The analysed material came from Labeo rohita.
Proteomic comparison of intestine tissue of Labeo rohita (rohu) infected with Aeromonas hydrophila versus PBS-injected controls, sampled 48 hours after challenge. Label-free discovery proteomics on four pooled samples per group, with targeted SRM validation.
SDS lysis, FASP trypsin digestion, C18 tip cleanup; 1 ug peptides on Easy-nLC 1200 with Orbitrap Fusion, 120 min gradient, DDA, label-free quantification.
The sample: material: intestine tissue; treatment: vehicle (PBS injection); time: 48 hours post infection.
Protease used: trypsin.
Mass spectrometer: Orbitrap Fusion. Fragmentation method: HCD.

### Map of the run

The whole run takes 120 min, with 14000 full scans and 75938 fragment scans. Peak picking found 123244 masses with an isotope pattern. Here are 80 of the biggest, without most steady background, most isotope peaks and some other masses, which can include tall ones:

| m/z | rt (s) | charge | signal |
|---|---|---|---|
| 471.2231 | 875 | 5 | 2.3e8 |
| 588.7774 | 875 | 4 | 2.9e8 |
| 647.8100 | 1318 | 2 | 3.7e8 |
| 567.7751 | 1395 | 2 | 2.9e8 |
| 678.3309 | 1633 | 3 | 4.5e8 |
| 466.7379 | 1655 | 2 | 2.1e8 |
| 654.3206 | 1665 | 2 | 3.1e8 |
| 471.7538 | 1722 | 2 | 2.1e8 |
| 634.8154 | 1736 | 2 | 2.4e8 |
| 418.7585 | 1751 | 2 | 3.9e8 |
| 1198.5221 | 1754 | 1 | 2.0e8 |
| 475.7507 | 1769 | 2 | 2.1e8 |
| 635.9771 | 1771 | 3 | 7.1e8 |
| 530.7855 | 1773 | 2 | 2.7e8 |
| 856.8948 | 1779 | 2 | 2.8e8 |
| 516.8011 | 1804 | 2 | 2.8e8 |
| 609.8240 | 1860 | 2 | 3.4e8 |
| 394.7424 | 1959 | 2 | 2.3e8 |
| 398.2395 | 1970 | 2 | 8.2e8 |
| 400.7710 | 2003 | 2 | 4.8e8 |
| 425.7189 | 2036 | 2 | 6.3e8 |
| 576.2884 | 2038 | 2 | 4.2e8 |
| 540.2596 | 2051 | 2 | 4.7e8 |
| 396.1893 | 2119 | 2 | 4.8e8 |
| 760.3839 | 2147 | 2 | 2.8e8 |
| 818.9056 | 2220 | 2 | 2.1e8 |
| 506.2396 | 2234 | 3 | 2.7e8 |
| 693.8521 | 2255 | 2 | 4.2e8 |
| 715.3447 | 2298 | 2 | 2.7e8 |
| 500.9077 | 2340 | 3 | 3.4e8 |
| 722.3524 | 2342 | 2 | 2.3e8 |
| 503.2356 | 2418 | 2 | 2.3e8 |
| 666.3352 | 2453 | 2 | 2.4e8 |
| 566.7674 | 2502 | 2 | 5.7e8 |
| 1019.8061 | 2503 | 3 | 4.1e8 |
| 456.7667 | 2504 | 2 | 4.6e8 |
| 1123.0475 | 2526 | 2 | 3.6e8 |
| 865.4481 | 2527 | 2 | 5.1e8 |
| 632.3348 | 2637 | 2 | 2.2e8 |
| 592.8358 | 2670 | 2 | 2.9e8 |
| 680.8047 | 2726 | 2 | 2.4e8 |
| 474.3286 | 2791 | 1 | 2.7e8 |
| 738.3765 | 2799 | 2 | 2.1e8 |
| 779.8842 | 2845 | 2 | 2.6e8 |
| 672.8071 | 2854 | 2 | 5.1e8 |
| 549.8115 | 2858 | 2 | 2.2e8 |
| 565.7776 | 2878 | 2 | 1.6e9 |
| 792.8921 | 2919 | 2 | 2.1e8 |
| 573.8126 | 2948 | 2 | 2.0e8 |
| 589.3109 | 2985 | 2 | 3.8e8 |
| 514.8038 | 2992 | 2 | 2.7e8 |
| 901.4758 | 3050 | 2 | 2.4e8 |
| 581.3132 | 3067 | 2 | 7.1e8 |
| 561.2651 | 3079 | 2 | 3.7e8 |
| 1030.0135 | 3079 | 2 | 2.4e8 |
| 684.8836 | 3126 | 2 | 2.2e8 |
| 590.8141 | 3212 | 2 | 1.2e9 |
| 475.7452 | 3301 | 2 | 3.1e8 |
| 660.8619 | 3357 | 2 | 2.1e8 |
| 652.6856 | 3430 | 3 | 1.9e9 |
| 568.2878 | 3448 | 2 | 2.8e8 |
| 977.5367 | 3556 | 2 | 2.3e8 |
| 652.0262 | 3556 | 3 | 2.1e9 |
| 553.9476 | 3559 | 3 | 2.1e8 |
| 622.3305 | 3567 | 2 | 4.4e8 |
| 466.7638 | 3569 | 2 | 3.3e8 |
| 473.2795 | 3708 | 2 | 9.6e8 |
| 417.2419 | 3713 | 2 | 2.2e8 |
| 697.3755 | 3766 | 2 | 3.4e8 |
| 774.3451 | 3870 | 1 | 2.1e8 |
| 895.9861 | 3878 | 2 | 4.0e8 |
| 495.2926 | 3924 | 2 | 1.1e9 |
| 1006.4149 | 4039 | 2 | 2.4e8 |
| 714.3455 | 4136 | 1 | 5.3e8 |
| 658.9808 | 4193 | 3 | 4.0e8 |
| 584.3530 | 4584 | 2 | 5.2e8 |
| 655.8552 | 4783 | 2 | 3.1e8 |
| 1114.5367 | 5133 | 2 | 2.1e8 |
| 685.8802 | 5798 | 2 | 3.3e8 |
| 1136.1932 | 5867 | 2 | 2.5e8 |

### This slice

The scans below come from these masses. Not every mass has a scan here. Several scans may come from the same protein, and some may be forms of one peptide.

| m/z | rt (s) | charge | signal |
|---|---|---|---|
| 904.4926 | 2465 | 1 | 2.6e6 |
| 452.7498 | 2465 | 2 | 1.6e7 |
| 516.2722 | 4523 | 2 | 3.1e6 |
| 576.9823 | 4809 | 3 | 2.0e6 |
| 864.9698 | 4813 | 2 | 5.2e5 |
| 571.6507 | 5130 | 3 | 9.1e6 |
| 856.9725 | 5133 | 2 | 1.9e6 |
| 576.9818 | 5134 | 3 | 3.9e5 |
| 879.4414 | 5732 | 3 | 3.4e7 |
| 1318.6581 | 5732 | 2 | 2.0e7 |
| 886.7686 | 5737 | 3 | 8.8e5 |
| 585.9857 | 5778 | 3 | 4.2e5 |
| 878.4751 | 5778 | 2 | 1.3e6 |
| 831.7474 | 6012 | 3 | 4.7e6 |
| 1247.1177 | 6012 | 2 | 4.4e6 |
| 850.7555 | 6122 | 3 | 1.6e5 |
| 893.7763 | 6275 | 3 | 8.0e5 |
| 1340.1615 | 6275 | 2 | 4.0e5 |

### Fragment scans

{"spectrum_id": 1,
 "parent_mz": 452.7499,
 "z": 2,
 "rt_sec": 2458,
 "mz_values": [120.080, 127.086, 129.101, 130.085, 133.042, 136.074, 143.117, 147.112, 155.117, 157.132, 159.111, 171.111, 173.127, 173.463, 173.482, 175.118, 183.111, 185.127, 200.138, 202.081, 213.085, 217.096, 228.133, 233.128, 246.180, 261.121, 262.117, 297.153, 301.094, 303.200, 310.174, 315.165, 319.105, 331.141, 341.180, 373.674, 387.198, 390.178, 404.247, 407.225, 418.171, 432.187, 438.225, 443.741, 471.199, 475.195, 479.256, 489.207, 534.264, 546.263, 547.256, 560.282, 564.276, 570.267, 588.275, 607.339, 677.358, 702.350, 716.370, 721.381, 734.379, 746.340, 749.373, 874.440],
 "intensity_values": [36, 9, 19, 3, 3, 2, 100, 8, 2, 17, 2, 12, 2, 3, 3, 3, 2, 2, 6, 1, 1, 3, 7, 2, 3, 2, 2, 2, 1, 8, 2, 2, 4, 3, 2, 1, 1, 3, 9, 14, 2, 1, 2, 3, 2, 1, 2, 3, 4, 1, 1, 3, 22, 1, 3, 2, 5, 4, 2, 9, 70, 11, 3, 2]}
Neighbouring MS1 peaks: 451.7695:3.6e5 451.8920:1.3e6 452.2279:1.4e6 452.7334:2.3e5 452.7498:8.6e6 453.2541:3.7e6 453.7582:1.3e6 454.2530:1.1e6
Identified fragments: [(143.117, "a2+"), (734.379, "y7+"), (564.276, "y5+"), (129.101, "y1-H2O+"), (171.111, "b2+"), (404.247, "y4+"), (147.112, "y1+"), (303.200, "y3+"), (228.133, "b3+"), (200.138, "a3+"), (677.358, "y6+"), (319.105, "internal-C[+57.0215]TG"), (130.085, "y1-NH3+"), (331.141, "internal-GLC[+57.0215]"), (133.042, "immonium C(cam)"), (246.180, "y2+"), (443.741, "p-H2O++"), (418.171, "internal-C[+57.0215]TGV"), (716.370, "y7-H2O+"), (546.263, "y5-H2O+"), (301.094, "internal-C[+57.0215]TG-H2O"), (432.187, "internal-GLC[+57.0215]T")]
Peptide call: GIGLC[+57.0215]TGVK
How sure: 99%

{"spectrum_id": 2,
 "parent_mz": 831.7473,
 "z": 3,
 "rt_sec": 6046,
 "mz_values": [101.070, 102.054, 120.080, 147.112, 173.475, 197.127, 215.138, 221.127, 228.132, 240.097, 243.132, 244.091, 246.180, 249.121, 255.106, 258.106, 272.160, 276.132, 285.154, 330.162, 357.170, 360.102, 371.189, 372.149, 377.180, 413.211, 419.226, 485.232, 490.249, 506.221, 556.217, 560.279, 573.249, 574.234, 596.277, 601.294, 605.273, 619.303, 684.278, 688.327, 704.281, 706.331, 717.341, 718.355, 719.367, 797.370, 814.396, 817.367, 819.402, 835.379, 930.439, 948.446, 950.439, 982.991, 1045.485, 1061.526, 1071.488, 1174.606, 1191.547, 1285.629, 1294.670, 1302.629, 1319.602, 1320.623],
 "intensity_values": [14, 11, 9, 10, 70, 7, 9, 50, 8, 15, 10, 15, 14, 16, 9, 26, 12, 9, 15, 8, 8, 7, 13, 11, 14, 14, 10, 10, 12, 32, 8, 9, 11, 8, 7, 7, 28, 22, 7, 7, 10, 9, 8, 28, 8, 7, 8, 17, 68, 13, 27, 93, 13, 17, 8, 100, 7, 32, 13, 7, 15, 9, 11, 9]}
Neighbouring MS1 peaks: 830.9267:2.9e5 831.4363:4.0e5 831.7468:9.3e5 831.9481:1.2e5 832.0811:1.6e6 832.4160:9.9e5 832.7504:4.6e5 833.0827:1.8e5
Identified fragments: [(1061.526, "y9+"), (948.446, "y8+"), (819.402, "y7+"), (221.127, "a2+"), (506.221, "b4+"), (1174.606, "y10+"), (718.355, "y6+"), (605.273, "y5+"), (930.439, "b8-H2O+"), (258.106, "internal-QE"), (619.303, "b5+"), (817.367, "b7-H2O+"), (249.121, "b2+"), (244.091, "internal-NE"), (240.097, "internal-QE-H2O"), (101.070, "immonium Q"), (377.180, "b3+"), (246.180, "y2+"), (835.379, "b7+"), (1191.547, "b10+"), (371.189, "internal-QEL"), (490.249, "y4+"), (372.149, "internal-NEQ"), (1319.602, "b11+"), (102.054, "immonium E"), (243.132, "internal-EL"), (485.232, "internal-LNEQ"), (147.112, "y1+"), (276.132, "internal-FQ"), (215.138, "internal-TL"), (706.331, "b6+"), (120.080, "immonium F"), (228.132, "internal-LN"), (330.162, "internal-ELS"), (1045.485, "b9-NH3+"), (688.327, "b6-H2O+"), (197.127, "internal-TL-H2O"), (1285.629, "y11-NH3+"), (601.294, "b5-H2O+"), (360.102, "internal-DDE")]
Peptide call: TFQELSELNEQILETLDDEVK
How sure: 99%

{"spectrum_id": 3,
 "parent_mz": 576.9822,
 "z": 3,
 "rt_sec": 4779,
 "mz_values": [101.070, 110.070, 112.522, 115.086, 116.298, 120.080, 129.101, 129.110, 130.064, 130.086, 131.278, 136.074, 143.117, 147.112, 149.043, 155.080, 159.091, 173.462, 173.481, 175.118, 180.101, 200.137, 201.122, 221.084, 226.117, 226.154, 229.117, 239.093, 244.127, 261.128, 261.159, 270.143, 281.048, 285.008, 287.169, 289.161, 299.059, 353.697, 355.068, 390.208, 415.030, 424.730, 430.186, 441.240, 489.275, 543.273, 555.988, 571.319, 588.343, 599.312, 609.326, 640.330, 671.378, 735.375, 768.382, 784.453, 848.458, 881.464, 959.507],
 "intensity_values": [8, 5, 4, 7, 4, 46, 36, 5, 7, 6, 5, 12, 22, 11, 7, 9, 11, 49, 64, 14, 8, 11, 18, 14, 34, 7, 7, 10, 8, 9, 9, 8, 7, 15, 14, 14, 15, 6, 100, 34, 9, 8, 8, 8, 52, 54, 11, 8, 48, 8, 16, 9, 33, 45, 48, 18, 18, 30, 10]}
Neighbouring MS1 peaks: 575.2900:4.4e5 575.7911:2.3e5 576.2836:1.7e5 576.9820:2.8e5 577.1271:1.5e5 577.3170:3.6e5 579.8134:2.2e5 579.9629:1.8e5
Identified fragments: [(543.273, "b5+"), (489.275, "y5+"), (768.382, "b7+"), (588.343, "y6+"), (735.375, "y7+"), (390.208, "y4+"), (226.117, "b2-H2O+"), (671.378, "y7-CH4SO+"), (881.464, "b8+"), (848.458, "y8+"), (175.118, "y1+"), (289.161, "y3+"), (640.330, "b6+"), (430.186, "b4+"), (244.127, "b2+"), (441.240, "b8++"), (424.730, "y8++"), (571.319, "y6-NH3+"), (101.070, "immonium Q")]
Peptide call: KDEGIPQILM[+15.9949]VVTGGR
How sure: 99%

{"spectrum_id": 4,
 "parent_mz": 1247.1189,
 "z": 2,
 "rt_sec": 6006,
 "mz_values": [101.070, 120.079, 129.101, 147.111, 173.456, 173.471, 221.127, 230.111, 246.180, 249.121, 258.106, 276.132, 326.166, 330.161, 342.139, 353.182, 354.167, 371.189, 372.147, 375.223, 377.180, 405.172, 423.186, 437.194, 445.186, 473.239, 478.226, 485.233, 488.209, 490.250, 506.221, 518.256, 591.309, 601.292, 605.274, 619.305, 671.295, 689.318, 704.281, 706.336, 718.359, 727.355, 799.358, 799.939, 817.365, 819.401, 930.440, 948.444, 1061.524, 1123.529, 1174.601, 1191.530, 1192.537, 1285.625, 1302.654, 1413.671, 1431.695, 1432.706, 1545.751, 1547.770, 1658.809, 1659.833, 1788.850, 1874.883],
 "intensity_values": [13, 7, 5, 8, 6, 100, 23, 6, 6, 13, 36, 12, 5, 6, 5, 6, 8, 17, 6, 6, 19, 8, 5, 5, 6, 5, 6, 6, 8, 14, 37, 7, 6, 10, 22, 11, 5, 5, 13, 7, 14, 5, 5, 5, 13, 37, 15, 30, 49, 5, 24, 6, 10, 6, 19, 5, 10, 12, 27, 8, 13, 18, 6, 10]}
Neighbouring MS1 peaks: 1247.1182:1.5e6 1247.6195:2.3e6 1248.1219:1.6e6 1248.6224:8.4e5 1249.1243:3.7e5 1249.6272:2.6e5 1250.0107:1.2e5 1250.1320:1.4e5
The same neutral mass as scan 2, in a different charge state. Shared peaks include that scan's y2+, y4+, y5+, y6+, y7+, y8+, y9+ and y10+.
Identified fragments: [(1061.524, "y9+"), (506.221, "b4+"), (819.401, "y7+"), (258.106, "internal-QE"), (948.444, "y8+"), (1545.751, "b13+"), (1174.601, "y10+"), (221.127, "a2+"), (605.274, "y5+"), (1302.654, "y11+"), (377.180, "b3+"), (371.189, "internal-QEL"), (930.440, "b8-H2O+"), (718.359, "y6+"), (490.250, "y4+"), (249.121, "b2+"), (817.365, "b7-H2O+"), (1658.809, "y14+"), (101.070, "immonium Q"), (276.132, "internal-FQ"), (1432.706, "b12+"), (619.305, "b5+"), (601.292, "b5-H2O+"), (1431.695, "y12+"), (1874.883, "y16+"), (405.172, "internal-FQE"), (147.111, "y1+"), (488.209, "b4-H2O+"), (120.079, "immonium F"), (706.336, "b6+"), (518.256, "internal-FQEL"), (478.226, "a4+"), (246.180, "y2+"), (353.182, "internal-QEL-H2O"), (372.147, "internal-NEQ"), (330.161, "internal-ELS"), (1285.625, "y11-NH3+"), (445.186, "internal-TLDD"), (485.233, "internal-LNEQ"), (375.223, "y3+"), (1191.530, "b10+"), (230.111, "internal-QE-CO"), (591.309, "a5+"), (1413.671, "y12-H2O+"), (129.101, "y1-H2O+"), (689.318, "b6-NH3+")]
Peptide call: TFQELSELNEQILETLDDEVK
How sure: 99%

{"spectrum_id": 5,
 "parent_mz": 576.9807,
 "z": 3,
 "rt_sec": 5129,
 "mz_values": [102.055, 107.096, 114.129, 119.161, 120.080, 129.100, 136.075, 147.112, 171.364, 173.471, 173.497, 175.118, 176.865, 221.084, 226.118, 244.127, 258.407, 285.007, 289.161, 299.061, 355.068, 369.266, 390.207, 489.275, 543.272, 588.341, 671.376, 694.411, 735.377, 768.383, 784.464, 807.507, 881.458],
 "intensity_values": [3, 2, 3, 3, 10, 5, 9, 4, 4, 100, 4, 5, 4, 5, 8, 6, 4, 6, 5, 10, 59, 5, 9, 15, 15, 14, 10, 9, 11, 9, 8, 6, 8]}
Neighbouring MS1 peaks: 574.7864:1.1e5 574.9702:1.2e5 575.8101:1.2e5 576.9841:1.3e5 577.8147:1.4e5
Same precursor as scan 3, but 6 min later. Recurring here: scan 3's b7+, b8+, y1+, y3+, y4+, y5+, y6+ and y7+.
Identified fragments: [(489.275, "y5+"), (543.272, "b5+"), (588.341, "y6+"), (735.377, "y7+"), (671.376, "y7-CH4SO+"), (768.383, "b7+"), (390.207, "y4+"), (226.118, "b2-H2O+"), (784.464, "y8-CH4SO+"), (881.458, "b8+"), (244.127, "b2+"), (289.161, "y3+"), (175.118, "y1+"), (102.055, "immonium E")]
Peptide call: KDEGIPQILM[+15.9949]VVTGGR
How sure: 99%

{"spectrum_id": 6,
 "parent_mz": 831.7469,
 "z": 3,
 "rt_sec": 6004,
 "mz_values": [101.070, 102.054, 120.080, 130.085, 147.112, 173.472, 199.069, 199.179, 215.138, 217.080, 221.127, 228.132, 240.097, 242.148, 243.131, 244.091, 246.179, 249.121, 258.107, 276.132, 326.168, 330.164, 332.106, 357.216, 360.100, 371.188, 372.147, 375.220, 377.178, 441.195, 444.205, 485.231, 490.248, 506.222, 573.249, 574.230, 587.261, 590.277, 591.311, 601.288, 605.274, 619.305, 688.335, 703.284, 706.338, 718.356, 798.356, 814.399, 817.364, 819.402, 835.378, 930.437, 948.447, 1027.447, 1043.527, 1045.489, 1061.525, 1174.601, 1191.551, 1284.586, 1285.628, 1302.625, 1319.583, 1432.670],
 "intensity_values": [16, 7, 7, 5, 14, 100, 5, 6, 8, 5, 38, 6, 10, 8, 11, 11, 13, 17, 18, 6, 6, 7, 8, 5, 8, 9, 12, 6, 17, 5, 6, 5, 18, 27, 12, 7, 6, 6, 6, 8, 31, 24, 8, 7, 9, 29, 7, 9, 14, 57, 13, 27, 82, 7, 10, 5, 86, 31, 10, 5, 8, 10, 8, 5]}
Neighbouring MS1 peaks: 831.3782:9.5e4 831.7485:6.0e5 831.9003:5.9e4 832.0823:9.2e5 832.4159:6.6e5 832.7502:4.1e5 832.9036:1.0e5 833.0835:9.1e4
The same precursor as scan 2. Shared peaks include that scan's y2+, y4+, y5+, y6+, y7+, y8+, y9+ and y10+.
Identified fragments: [(1061.525, "y9+"), (948.447, "y8+"), (819.402, "y7+"), (221.127, "a2+"), (605.274, "y5+"), (1174.601, "y10+"), (718.356, "y6+"), (506.222, "b4+"), (930.437, "y8-H2O+"), (619.305, "b5+"), (490.248, "y4+"), (258.107, "internal-QE"), (377.178, "b3+"), (249.121, "b2+"), (101.070, "immonium Q"), (817.364, "b7-H2O+"), (147.112, "y1+"), (246.179, "y2+"), (835.378, "b7+"), (372.147, "internal-NEQ"), (243.131, "internal-EL"), (244.091, "internal-NE"), (240.097, "internal-QE-H2O"), (1043.527, "y9-H2O+"), (1191.551, "b10+"), (371.188, "internal-QEL"), (706.338, "b6+"), (215.138, "internal-TL"), (242.148, "internal-QI"), (360.100, "internal-DDE"), (601.288, "b5-H2O+"), (1285.628, "y11-NH3+"), (120.080, "immonium F"), (330.164, "internal-ELS"), (102.054, "immonium E"), (591.311, "a5+"), (375.220, "y3+"), (228.132, "internal-LN"), (444.205, "internal-SELN"), (276.132, "internal-FQ"), (587.261, "y5-H2O+"), (485.231, "internal-LNEQ"), (1432.670, "b12+"), (1045.489, "b9-NH3+"), (357.216, "y3-H2O+"), (199.069, "internal-SE-H2O"), (130.085, "y1-NH3+"), (217.080, "internal-SE")]
Peptide call: TFQELSELNEQILETLDDEVK
How sure: 99%

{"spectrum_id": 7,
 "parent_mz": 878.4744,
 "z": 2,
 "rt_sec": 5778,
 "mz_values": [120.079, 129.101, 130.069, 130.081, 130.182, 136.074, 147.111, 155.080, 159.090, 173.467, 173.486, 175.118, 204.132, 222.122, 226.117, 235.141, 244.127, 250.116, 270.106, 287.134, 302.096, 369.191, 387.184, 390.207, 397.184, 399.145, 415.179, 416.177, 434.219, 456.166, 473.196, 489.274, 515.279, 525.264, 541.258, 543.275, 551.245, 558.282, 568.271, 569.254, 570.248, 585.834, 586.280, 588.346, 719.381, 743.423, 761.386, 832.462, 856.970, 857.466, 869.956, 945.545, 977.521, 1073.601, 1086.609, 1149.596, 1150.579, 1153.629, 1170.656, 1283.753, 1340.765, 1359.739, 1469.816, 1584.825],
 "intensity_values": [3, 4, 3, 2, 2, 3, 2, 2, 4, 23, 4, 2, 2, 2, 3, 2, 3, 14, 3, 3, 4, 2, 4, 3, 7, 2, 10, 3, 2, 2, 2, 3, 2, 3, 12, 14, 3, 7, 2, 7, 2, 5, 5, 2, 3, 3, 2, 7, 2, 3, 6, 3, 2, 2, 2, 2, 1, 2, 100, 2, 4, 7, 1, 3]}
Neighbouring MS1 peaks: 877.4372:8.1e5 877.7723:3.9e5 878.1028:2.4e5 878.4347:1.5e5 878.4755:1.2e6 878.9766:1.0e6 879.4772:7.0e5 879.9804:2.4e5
Against scan 3, this peptide measures about 27.01 Da heavier. The peaks in common include that scan's y1+, y4+, y5+ and y6+.
Identified fragments: [(1170.656, "y11+"), (415.179, "internal-DEGI"), (832.462, "y8+"), (569.254, "b5-NH3+"), (558.282, "a5+"), (869.956, "p-NH3++"), (586.280, "b5+"), (585.834, "y11++"), (302.096, "internal-DEG"), (1340.765, "y13+"), (719.381, "y7+"), (945.545, "y9+"), (1584.825, "y15+"), (287.134, "b2+"), (270.106, "b2-NH3+"), (390.207, "y4+"), (226.117, "internal-PQ"), (416.177, "b3+"), (489.274, "y5+"), (1073.601, "y10+"), (456.166, "b4-NH3+"), (1153.629, "y11-NH3+"), (399.145, "b3-NH3+"), (568.271, "b5-H2O+"), (588.346, "y6+"), (1283.753, "y12+"), (473.196, "b4+"), (175.118, "y1+"), (1150.579, "b10-H2O+"), (1469.816, "y14+")]
Peptide call: [+43.0058]-KDEGIPQILMVVTGGR
How sure: 90%

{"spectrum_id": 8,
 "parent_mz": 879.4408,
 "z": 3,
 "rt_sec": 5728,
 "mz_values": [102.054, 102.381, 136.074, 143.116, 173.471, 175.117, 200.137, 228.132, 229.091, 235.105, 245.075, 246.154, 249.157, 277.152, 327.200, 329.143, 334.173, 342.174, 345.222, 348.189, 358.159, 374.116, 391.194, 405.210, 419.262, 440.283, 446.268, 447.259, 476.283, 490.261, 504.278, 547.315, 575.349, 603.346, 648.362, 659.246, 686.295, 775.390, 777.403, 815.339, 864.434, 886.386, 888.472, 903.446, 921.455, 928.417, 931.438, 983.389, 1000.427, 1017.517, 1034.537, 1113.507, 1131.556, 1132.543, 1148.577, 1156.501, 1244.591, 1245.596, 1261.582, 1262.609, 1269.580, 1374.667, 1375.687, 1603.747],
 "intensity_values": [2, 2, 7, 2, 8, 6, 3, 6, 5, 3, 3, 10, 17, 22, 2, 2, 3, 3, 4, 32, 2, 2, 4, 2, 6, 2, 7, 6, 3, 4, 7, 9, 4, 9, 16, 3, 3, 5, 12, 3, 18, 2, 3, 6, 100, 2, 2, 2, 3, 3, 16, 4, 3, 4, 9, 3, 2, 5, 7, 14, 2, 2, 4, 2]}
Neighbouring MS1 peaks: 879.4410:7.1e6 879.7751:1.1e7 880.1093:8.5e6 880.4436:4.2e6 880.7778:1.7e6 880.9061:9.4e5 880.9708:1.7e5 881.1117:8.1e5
Identified fragments: [(921.455, "y9+"), (348.189, "b3+"), (277.152, "b2+"), (864.434, "y8+"), (249.157, "a2+"), (1034.537, "y10+"), (648.362, "y6+"), (777.403, "y7+"), (246.154, "y2+"), (1148.577, "y11+"), (547.315, "y5+"), (603.346, "b6+"), (1261.582, "b12+"), (504.278, "b5+"), (446.268, "y4+"), (136.074, "immonium Y"), (903.446, "y9-H2O+"), (447.259, "b4+"), (175.117, "y1+"), (419.262, "a4+"), (228.132, "internal-LN"), (1245.596, "y12-NH3+"), (229.091, "internal-NN"), (775.390, "b8+"), (345.222, "y3+"), (575.349, "a6+"), (1132.543, "b11+"), (391.194, "internal-YAVG"), (245.075, "internal-ED"), (342.174, "internal-LNN"), (200.137, "internal-LN-CO"), (888.472, "b9+"), (1017.517, "b10+"), (334.173, "internal-YAV"), (235.105, "internal-YA"), (476.283, "a5+"), (1131.556, "y11-NH3+"), (358.159, "internal-DIE"), (1374.667, "b13+"), (329.143, "internal-GVGD"), (327.200, "internal-AVGV"), (374.116, "internal-EDE"), (102.054, "immonium E")]
Peptide call: IYAVGVGDIEDELNNLGSETTTVAR
How sure: 99%

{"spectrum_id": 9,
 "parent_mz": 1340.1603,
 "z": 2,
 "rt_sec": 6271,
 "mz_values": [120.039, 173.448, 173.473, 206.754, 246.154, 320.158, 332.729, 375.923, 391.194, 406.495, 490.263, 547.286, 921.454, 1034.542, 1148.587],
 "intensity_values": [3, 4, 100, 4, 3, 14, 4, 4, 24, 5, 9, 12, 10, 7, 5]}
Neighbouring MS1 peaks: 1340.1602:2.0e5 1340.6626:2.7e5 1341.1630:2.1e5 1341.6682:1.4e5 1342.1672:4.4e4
Identified fragments: [(391.194, "b3+"), (320.158, "b2+"), (547.286, "b5+"), (921.454, "y9+"), (490.263, "b4+"), (1034.542, "y10+"), (1148.587, "y11+"), (246.154, "y2+")]
Peptide call: [+43.0058]-IYAVGVGDIEDELNNLGSETTTVAR
How sure: 40%

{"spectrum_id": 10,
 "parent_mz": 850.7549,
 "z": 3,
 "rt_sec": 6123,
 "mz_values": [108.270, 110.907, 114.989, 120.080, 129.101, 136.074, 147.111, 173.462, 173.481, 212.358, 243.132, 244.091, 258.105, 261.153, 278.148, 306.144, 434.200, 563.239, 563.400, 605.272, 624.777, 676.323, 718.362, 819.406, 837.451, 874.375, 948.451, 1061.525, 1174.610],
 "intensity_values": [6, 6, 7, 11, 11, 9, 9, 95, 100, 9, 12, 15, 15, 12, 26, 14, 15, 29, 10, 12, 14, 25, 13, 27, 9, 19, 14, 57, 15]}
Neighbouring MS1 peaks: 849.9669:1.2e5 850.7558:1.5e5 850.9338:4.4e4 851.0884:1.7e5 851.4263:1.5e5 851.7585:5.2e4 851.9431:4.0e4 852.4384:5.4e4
Relative to scan 4, the neutral mass is about 57.02 Da heavier. Shared peaks include scan 4's y1+, y5+, y6+, y7+, y8+, y9+ and y10+. Shifted by that mass: that scan's b2+ to 306.144, b3+ to 434.200, b4+ to 563.239, b5+ to 676.323.
Identified fragments: [(1061.525, "y9+"), (563.239, "b4+"), (819.406, "y7+"), (278.148, "a2+"), (676.323, "b5+"), (874.375, "b7-H2O+"), (1174.610, "y10+"), (434.200, "b3+"), (244.091, "internal-NE"), (258.105, "internal-QE"), (948.451, "y8+"), (306.144, "b2+"), (718.362, "y6+"), (243.132, "internal-EL"), (605.272, "y5+"), (129.101, "y1-H2O+"), (120.080, "immonium F"), (147.111, "y1+")]
Peptide call: [+57.0215]-TFQELSELNEQILETLDDEVK
How sure: 65%

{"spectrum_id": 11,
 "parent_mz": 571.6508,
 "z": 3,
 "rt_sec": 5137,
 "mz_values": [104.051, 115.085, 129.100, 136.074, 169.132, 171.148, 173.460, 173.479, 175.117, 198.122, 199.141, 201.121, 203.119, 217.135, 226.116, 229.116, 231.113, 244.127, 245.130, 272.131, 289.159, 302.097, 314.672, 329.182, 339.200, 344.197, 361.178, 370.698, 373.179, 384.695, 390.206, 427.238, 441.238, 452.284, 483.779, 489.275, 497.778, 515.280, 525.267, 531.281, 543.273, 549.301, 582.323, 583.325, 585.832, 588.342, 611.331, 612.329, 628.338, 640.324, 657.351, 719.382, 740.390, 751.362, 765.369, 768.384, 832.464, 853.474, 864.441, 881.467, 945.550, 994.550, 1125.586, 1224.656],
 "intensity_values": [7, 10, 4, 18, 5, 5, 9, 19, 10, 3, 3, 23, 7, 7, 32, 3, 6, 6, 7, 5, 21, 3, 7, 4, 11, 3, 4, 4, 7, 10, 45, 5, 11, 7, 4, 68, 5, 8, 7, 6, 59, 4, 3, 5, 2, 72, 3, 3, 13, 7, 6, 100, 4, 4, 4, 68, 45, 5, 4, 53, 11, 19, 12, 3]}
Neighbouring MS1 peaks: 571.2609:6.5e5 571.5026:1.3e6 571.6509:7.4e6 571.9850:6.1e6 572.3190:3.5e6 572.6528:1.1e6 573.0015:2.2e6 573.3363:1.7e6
Relative to scan 5, this peptide measures about 15.99 Da lighter. Recurring here: scan 5's b5+, b7+, b8+, y1+, y3+, y4+, y5+ and y6+. Shifted by that mass: scan 5's y7+ to 719.382.
Identified fragments: [(719.382, "y7+"), (588.342, "y6+"), (489.275, "y5+"), (768.384, "b7+"), (543.273, "b5+"), (881.467, "b8+"), (390.206, "y4+"), (832.464, "y8+"), (226.116, "b2-H2O+"), (201.121, "internal-VT"), (289.159, "y3+"), (994.550, "b9+"), (1125.586, "b10+"), (945.550, "y9+"), (339.200, "internal-IPQ"), (441.238, "b8++"), (175.117, "y1+"), (384.695, "b7++"), (515.280, "a5+"), (104.051, "immonium M"), (217.135, "internal-LM-CO"), (452.284, "internal-IPQI"), (525.267, "b5-H2O+"), (245.130, "internal-LM"), (203.119, "internal-MV-CO"), (373.179, "y4-NH3+"), (640.324, "b6+"), (231.113, "internal-MV"), (244.127, "b2+"), (171.148, "internal-VV-CO"), (272.131, "y3-NH3+"), (497.778, "b9++"), (583.325, "internal-PQILM"), (853.474, "a8+"), (740.390, "a7+"), (751.362, "b7-NH3+"), (864.441, "b8-NH3+"), (302.097, "internal-DEG"), (199.141, "internal-VV"), (344.197, "internal-LMV"), (1224.656, "b11+"), (612.329, "a6+"), (585.832, "y11++")]
Peptide call: KDEGIPQILMVVTGGR
How sure: 99%

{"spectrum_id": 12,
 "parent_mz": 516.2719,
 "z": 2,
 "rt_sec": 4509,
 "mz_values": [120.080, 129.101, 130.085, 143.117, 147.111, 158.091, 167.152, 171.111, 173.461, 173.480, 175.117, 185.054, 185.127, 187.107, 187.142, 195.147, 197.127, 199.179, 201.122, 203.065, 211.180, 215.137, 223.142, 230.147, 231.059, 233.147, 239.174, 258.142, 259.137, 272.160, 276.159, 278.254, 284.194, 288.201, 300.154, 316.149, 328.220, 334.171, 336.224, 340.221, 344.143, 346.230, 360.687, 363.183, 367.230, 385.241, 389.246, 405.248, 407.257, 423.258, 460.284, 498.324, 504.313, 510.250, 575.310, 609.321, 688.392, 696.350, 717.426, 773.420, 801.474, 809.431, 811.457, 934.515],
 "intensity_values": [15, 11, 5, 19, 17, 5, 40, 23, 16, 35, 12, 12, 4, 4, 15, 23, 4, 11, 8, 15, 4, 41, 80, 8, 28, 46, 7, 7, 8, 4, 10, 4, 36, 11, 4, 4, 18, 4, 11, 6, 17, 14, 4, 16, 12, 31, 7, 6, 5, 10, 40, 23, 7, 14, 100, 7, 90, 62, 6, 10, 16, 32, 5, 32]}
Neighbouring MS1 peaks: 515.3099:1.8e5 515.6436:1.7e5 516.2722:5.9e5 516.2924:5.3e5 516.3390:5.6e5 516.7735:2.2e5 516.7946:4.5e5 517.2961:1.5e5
Identified fragments: [(575.310, "y5+"), (688.392, "y6+"), (460.284, "y4+"), (231.059, "b2+"), (344.143, "b3+"), (801.474, "y7+"), (203.065, "a2+"), (175.117, "y1+"), (259.137, "y2-NH3+"), (389.246, "y3+"), (158.091, "y1-NH3+"), (316.149, "a3+"), (300.154, "internal-IDA")]
Peptide call: DDIIDAITR
How sure: 99%

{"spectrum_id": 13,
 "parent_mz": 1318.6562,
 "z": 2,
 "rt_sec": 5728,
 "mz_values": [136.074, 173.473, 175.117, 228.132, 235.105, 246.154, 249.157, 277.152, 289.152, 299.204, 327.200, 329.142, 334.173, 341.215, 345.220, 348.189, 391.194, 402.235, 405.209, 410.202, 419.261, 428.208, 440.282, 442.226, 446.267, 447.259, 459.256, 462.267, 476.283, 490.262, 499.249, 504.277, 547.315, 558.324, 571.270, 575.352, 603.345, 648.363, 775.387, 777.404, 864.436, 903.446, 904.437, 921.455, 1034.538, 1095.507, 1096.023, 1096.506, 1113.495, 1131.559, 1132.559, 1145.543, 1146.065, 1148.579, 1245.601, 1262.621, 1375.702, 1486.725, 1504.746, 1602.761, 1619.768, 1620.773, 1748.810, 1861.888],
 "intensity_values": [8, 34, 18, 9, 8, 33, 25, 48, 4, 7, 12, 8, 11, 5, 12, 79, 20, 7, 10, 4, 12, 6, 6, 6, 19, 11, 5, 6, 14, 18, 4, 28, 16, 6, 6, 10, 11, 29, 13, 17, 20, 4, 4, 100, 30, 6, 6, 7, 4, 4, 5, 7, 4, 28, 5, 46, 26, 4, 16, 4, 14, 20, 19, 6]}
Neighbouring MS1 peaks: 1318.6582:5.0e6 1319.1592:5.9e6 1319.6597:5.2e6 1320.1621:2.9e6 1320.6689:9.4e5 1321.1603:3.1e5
Same neutral mass as scan 8, in a different charge state and at about the same time. Recurring here: scan 8's y4+, y5+, y6+, y7+, y8+, y9+, y10+ and y11+.
Identified fragments: [(921.455, "y9+"), (348.189, "b3+"), (277.152, "b2+"), (1262.621, "y12+"), (246.154, "y2+"), (1034.538, "y10+"), (648.363, "y6+"), (1148.579, "y11+"), (504.277, "b5+"), (1375.702, "y13+"), (249.157, "a2+"), (864.436, "y8+"), (391.194, "internal-YAVG"), (1620.773, "y15+ M+1"), (1748.810, "y16+"), (446.267, "y4+"), (175.117, "y1+"), (777.404, "y7+"), (547.315, "y5+"), (1504.746, "y14+"), (1619.768, "y15+"), (476.283, "a5+"), (775.387, "b8+"), (327.200, "internal-AVGV"), (345.220, "y3+"), (419.261, "a4+"), (334.173, "internal-YAV"), (447.259, "b4+"), (603.345, "b6+"), (575.352, "a6+"), (228.132, "internal-LN"), (136.074, "immonium Y"), (329.142, "internal-GVGD"), (235.105, "internal-YA"), (1861.888, "y17+"), (1095.507, "y21++"), (1245.601, "y12-NH3+"), (1132.559, "y11-NH3+ M+1"), (1131.559, "y11-NH3+"), (903.446, "y9-H2O+"), (1602.761, "b15+"), (1486.725, "y14-H2O+"), (904.437, "y9-NH3+")]
Peptide call: IYAVGVGDIEDELNNLGSETTTVAR
How sure: 99%

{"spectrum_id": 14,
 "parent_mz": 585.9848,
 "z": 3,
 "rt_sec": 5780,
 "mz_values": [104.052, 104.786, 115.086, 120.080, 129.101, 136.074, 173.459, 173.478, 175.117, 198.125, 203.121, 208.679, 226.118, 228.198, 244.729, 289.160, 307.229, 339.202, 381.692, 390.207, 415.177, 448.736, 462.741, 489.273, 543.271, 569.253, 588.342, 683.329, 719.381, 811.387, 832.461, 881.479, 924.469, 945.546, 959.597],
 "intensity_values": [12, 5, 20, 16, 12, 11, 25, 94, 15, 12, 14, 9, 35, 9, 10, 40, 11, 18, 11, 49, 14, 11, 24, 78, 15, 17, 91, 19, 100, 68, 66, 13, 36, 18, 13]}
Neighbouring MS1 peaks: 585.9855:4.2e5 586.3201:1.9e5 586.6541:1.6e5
Identified fragments: [(719.381, "y7+"), (588.342, "y6+"), (489.273, "y5+"), (811.387, "b7+"), (832.461, "y8+"), (390.207, "y4+"), (289.160, "y3+"), (924.469, "b8+"), (226.118, "internal-PQ"), (462.741, "b8++"), (683.329, "b6+"), (945.546, "y9+"), (339.202, "internal-IPQ"), (569.253, "b5-NH3+"), (175.117, "y1+"), (415.177, "internal-DEGI"), (104.052, "immonium M")]
Peptide call: [+43.0058]-KDEGIPQILMVVTGGR
How sure: 45%

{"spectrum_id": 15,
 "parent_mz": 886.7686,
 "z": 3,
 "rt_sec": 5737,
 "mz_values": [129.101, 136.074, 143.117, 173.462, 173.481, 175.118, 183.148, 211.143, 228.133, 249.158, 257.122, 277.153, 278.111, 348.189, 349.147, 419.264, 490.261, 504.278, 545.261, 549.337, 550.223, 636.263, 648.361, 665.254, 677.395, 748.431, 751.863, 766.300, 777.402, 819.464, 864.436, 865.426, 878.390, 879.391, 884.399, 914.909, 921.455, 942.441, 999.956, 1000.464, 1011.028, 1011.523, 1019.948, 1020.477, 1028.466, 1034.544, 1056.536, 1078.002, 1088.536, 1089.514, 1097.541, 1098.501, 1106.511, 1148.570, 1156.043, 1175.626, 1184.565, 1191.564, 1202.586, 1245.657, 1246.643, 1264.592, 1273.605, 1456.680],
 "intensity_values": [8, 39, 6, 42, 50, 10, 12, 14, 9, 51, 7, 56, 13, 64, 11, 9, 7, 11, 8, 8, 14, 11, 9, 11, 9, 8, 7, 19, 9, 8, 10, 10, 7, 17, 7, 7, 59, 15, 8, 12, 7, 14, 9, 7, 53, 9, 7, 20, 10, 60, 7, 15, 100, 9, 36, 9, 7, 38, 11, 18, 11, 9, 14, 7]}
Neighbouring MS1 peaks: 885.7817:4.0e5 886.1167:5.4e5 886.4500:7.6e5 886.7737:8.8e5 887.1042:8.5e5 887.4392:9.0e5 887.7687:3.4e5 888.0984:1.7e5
Relative to scan 8, the neutral mass is about 21.98 Da heavier. Shared peaks include that scan's b5+, y1+, y6+, y7+, y8+, y9+, y10+ and y11+.
Identified fragments: [(1106.511, "y21++"), (348.189, "b3+"), (921.455, "y9+"), (277.153, "b2+"), (1028.466, "y19++"), (249.158, "a2+"), (136.074, "immonium Y"), (1191.564, "y23++"), (1156.043, "y22++"), (1078.002, "y20++"), (942.441, "y17++"), (1000.464, "y18++ M+1"), (504.278, "b5+"), (175.118, "y1+"), (864.436, "y8+"), (648.361, "y6+"), (1264.592, "y24-NH3++"), (228.133, "internal-LN"), (777.402, "y7+"), (1148.570, "y11+"), (1019.948, "y19-NH3++"), (1034.544, "y10+"), (999.956, "y18++")]
Peptide call: IYAVGVGDIEDELNNLGSETTTVAR + a sodium ion in place of a proton (+21.982 Da) (site open)
How sure: 90%

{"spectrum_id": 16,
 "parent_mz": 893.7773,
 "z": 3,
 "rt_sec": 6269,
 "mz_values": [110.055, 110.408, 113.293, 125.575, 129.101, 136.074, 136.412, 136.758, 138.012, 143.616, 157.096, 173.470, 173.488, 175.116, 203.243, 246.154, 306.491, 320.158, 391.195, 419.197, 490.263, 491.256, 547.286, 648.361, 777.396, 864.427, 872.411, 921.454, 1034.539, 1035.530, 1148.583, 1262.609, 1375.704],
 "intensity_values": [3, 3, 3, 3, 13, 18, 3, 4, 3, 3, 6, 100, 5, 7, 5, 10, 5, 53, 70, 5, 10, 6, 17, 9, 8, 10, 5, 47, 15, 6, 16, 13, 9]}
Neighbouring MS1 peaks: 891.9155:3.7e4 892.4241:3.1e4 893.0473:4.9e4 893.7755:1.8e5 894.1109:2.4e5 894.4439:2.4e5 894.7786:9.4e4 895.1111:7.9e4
Compared with scan 8, this peptide measures about 43.01 Da heavier. Shared peaks include that scan's y1+, y2+, y6+, y7+, y8+, y9+, y10+ and y11+. Shifted by that mass: scan 8's b2+ to 320.158, b3+ to 391.195, b4+ to 490.263, b5+ to 547.286.
Identified fragments: [(391.195, "b3+"), (320.158, "b2+"), (921.454, "y9+"), (136.074, "immonium Y"), (547.286, "b5+"), (1148.583, "y11+"), (1034.539, "y10+"), (1262.609, "y12+"), (129.101, "a1+"), (490.263, "b4+"), (864.427, "y8+"), (246.154, "y2+"), (648.361, "y6+"), (1375.704, "y13+"), (777.396, "y7+"), (175.116, "y1+"), (157.096, "b1+")]
Peptide call: [+43.0058]-IYAVGVGDIEDELNNLGSETTTVAR
How sure: 90%

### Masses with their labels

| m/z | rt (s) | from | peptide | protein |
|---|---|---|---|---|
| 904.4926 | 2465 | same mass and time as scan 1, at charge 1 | GIGLC[+57.0215]TGVK | Collagen alpha-3(VI) chain-like protein (A0A498NB91) |
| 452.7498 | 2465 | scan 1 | GIGLC[+57.0215]TGVK | Collagen alpha-3(VI) chain-like protein (A0A498NB91) |
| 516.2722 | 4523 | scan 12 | DDIIDAITR | Collagen alpha-3(VI) chain-like protein (A0A498NB91) |
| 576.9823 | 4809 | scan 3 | KDEGIPQILM[+15.9949]VVTGGR | Collagen alpha-3(VI) chain-like protein (A0A498NB91) |
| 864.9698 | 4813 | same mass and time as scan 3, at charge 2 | KDEGIPQILM[+15.9949]VVTGGR | Collagen alpha-3(VI) chain-like protein (A0A498NB91) |
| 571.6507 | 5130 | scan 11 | KDEGIPQILMVVTGGR | Collagen alpha-3(VI) chain-like protein (A0A498NB91) |
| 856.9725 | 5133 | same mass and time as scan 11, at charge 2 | KDEGIPQILMVVTGGR | Collagen alpha-3(VI) chain-like protein (A0A498NB91) |
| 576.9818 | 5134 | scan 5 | KDEGIPQILM[+15.9949]VVTGGR | Collagen alpha-3(VI) chain-like protein (A0A498NB91) |
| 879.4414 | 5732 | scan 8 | IYAVGVGDIEDELNNLGSETTTVAR | Collagen alpha-3(VI) chain-like protein (A0A498NB91) |
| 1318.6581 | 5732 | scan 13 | IYAVGVGDIEDELNNLGSETTTVAR | Collagen alpha-3(VI) chain-like protein (A0A498NB91) |
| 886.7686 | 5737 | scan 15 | IYAVGVGDIEDELNNLGSETTTVAR plus a sodium ion in place of a proton (+21.982 Da), site not determined | Collagen alpha-3(VI) chain-like protein (A0A498NB91) |
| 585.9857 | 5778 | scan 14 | [+43.0058]-KDEGIPQILMVVTGGR (only a guess) | Collagen alpha-3(VI) chain-like protein (A0A498NB91), if the peptide is right |
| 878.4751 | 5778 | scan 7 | [+43.0058]-KDEGIPQILMVVTGGR | Collagen alpha-3(VI) chain-like protein (A0A498NB91) |
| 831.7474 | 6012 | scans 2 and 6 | TFQELSELNEQILETLDDEVK | Collagen alpha-3(VI) chain-like protein (A0A498NB91) |
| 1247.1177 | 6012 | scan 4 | TFQELSELNEQILETLDDEVK | Collagen alpha-3(VI) chain-like protein (A0A498NB91) |
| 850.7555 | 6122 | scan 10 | [+57.0215]-TFQELSELNEQILETLDDEVK (uncertain) | Collagen alpha-3(VI) chain-like protein (A0A498NB91), if the peptide is right |
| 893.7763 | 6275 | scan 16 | [+43.0058]-IYAVGVGDIEDELNNLGSETTTVAR | Collagen alpha-3(VI) chain-like protein (A0A498NB91) |
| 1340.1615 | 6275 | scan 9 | [+43.0058]-IYAVGVGDIEDELNNLGSETTTVAR (only a guess) | Collagen alpha-3(VI) chain-like protein (A0A498NB91), if the peptide is right |

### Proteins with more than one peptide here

- Scans 1, 2, 3, 4, 5, 6, 7, 8, 11, 12, 13, 15 and 16: 5 peptides of Collagen alpha-3(VI) chain-like protein (ROHU_018803, A0A498NB91). These scans cover residues 3514-3522, 3553-3568, 3587-3611 and 3614-3643 of its 4941 residues. Scans 9, 10 and 14 may belong here too.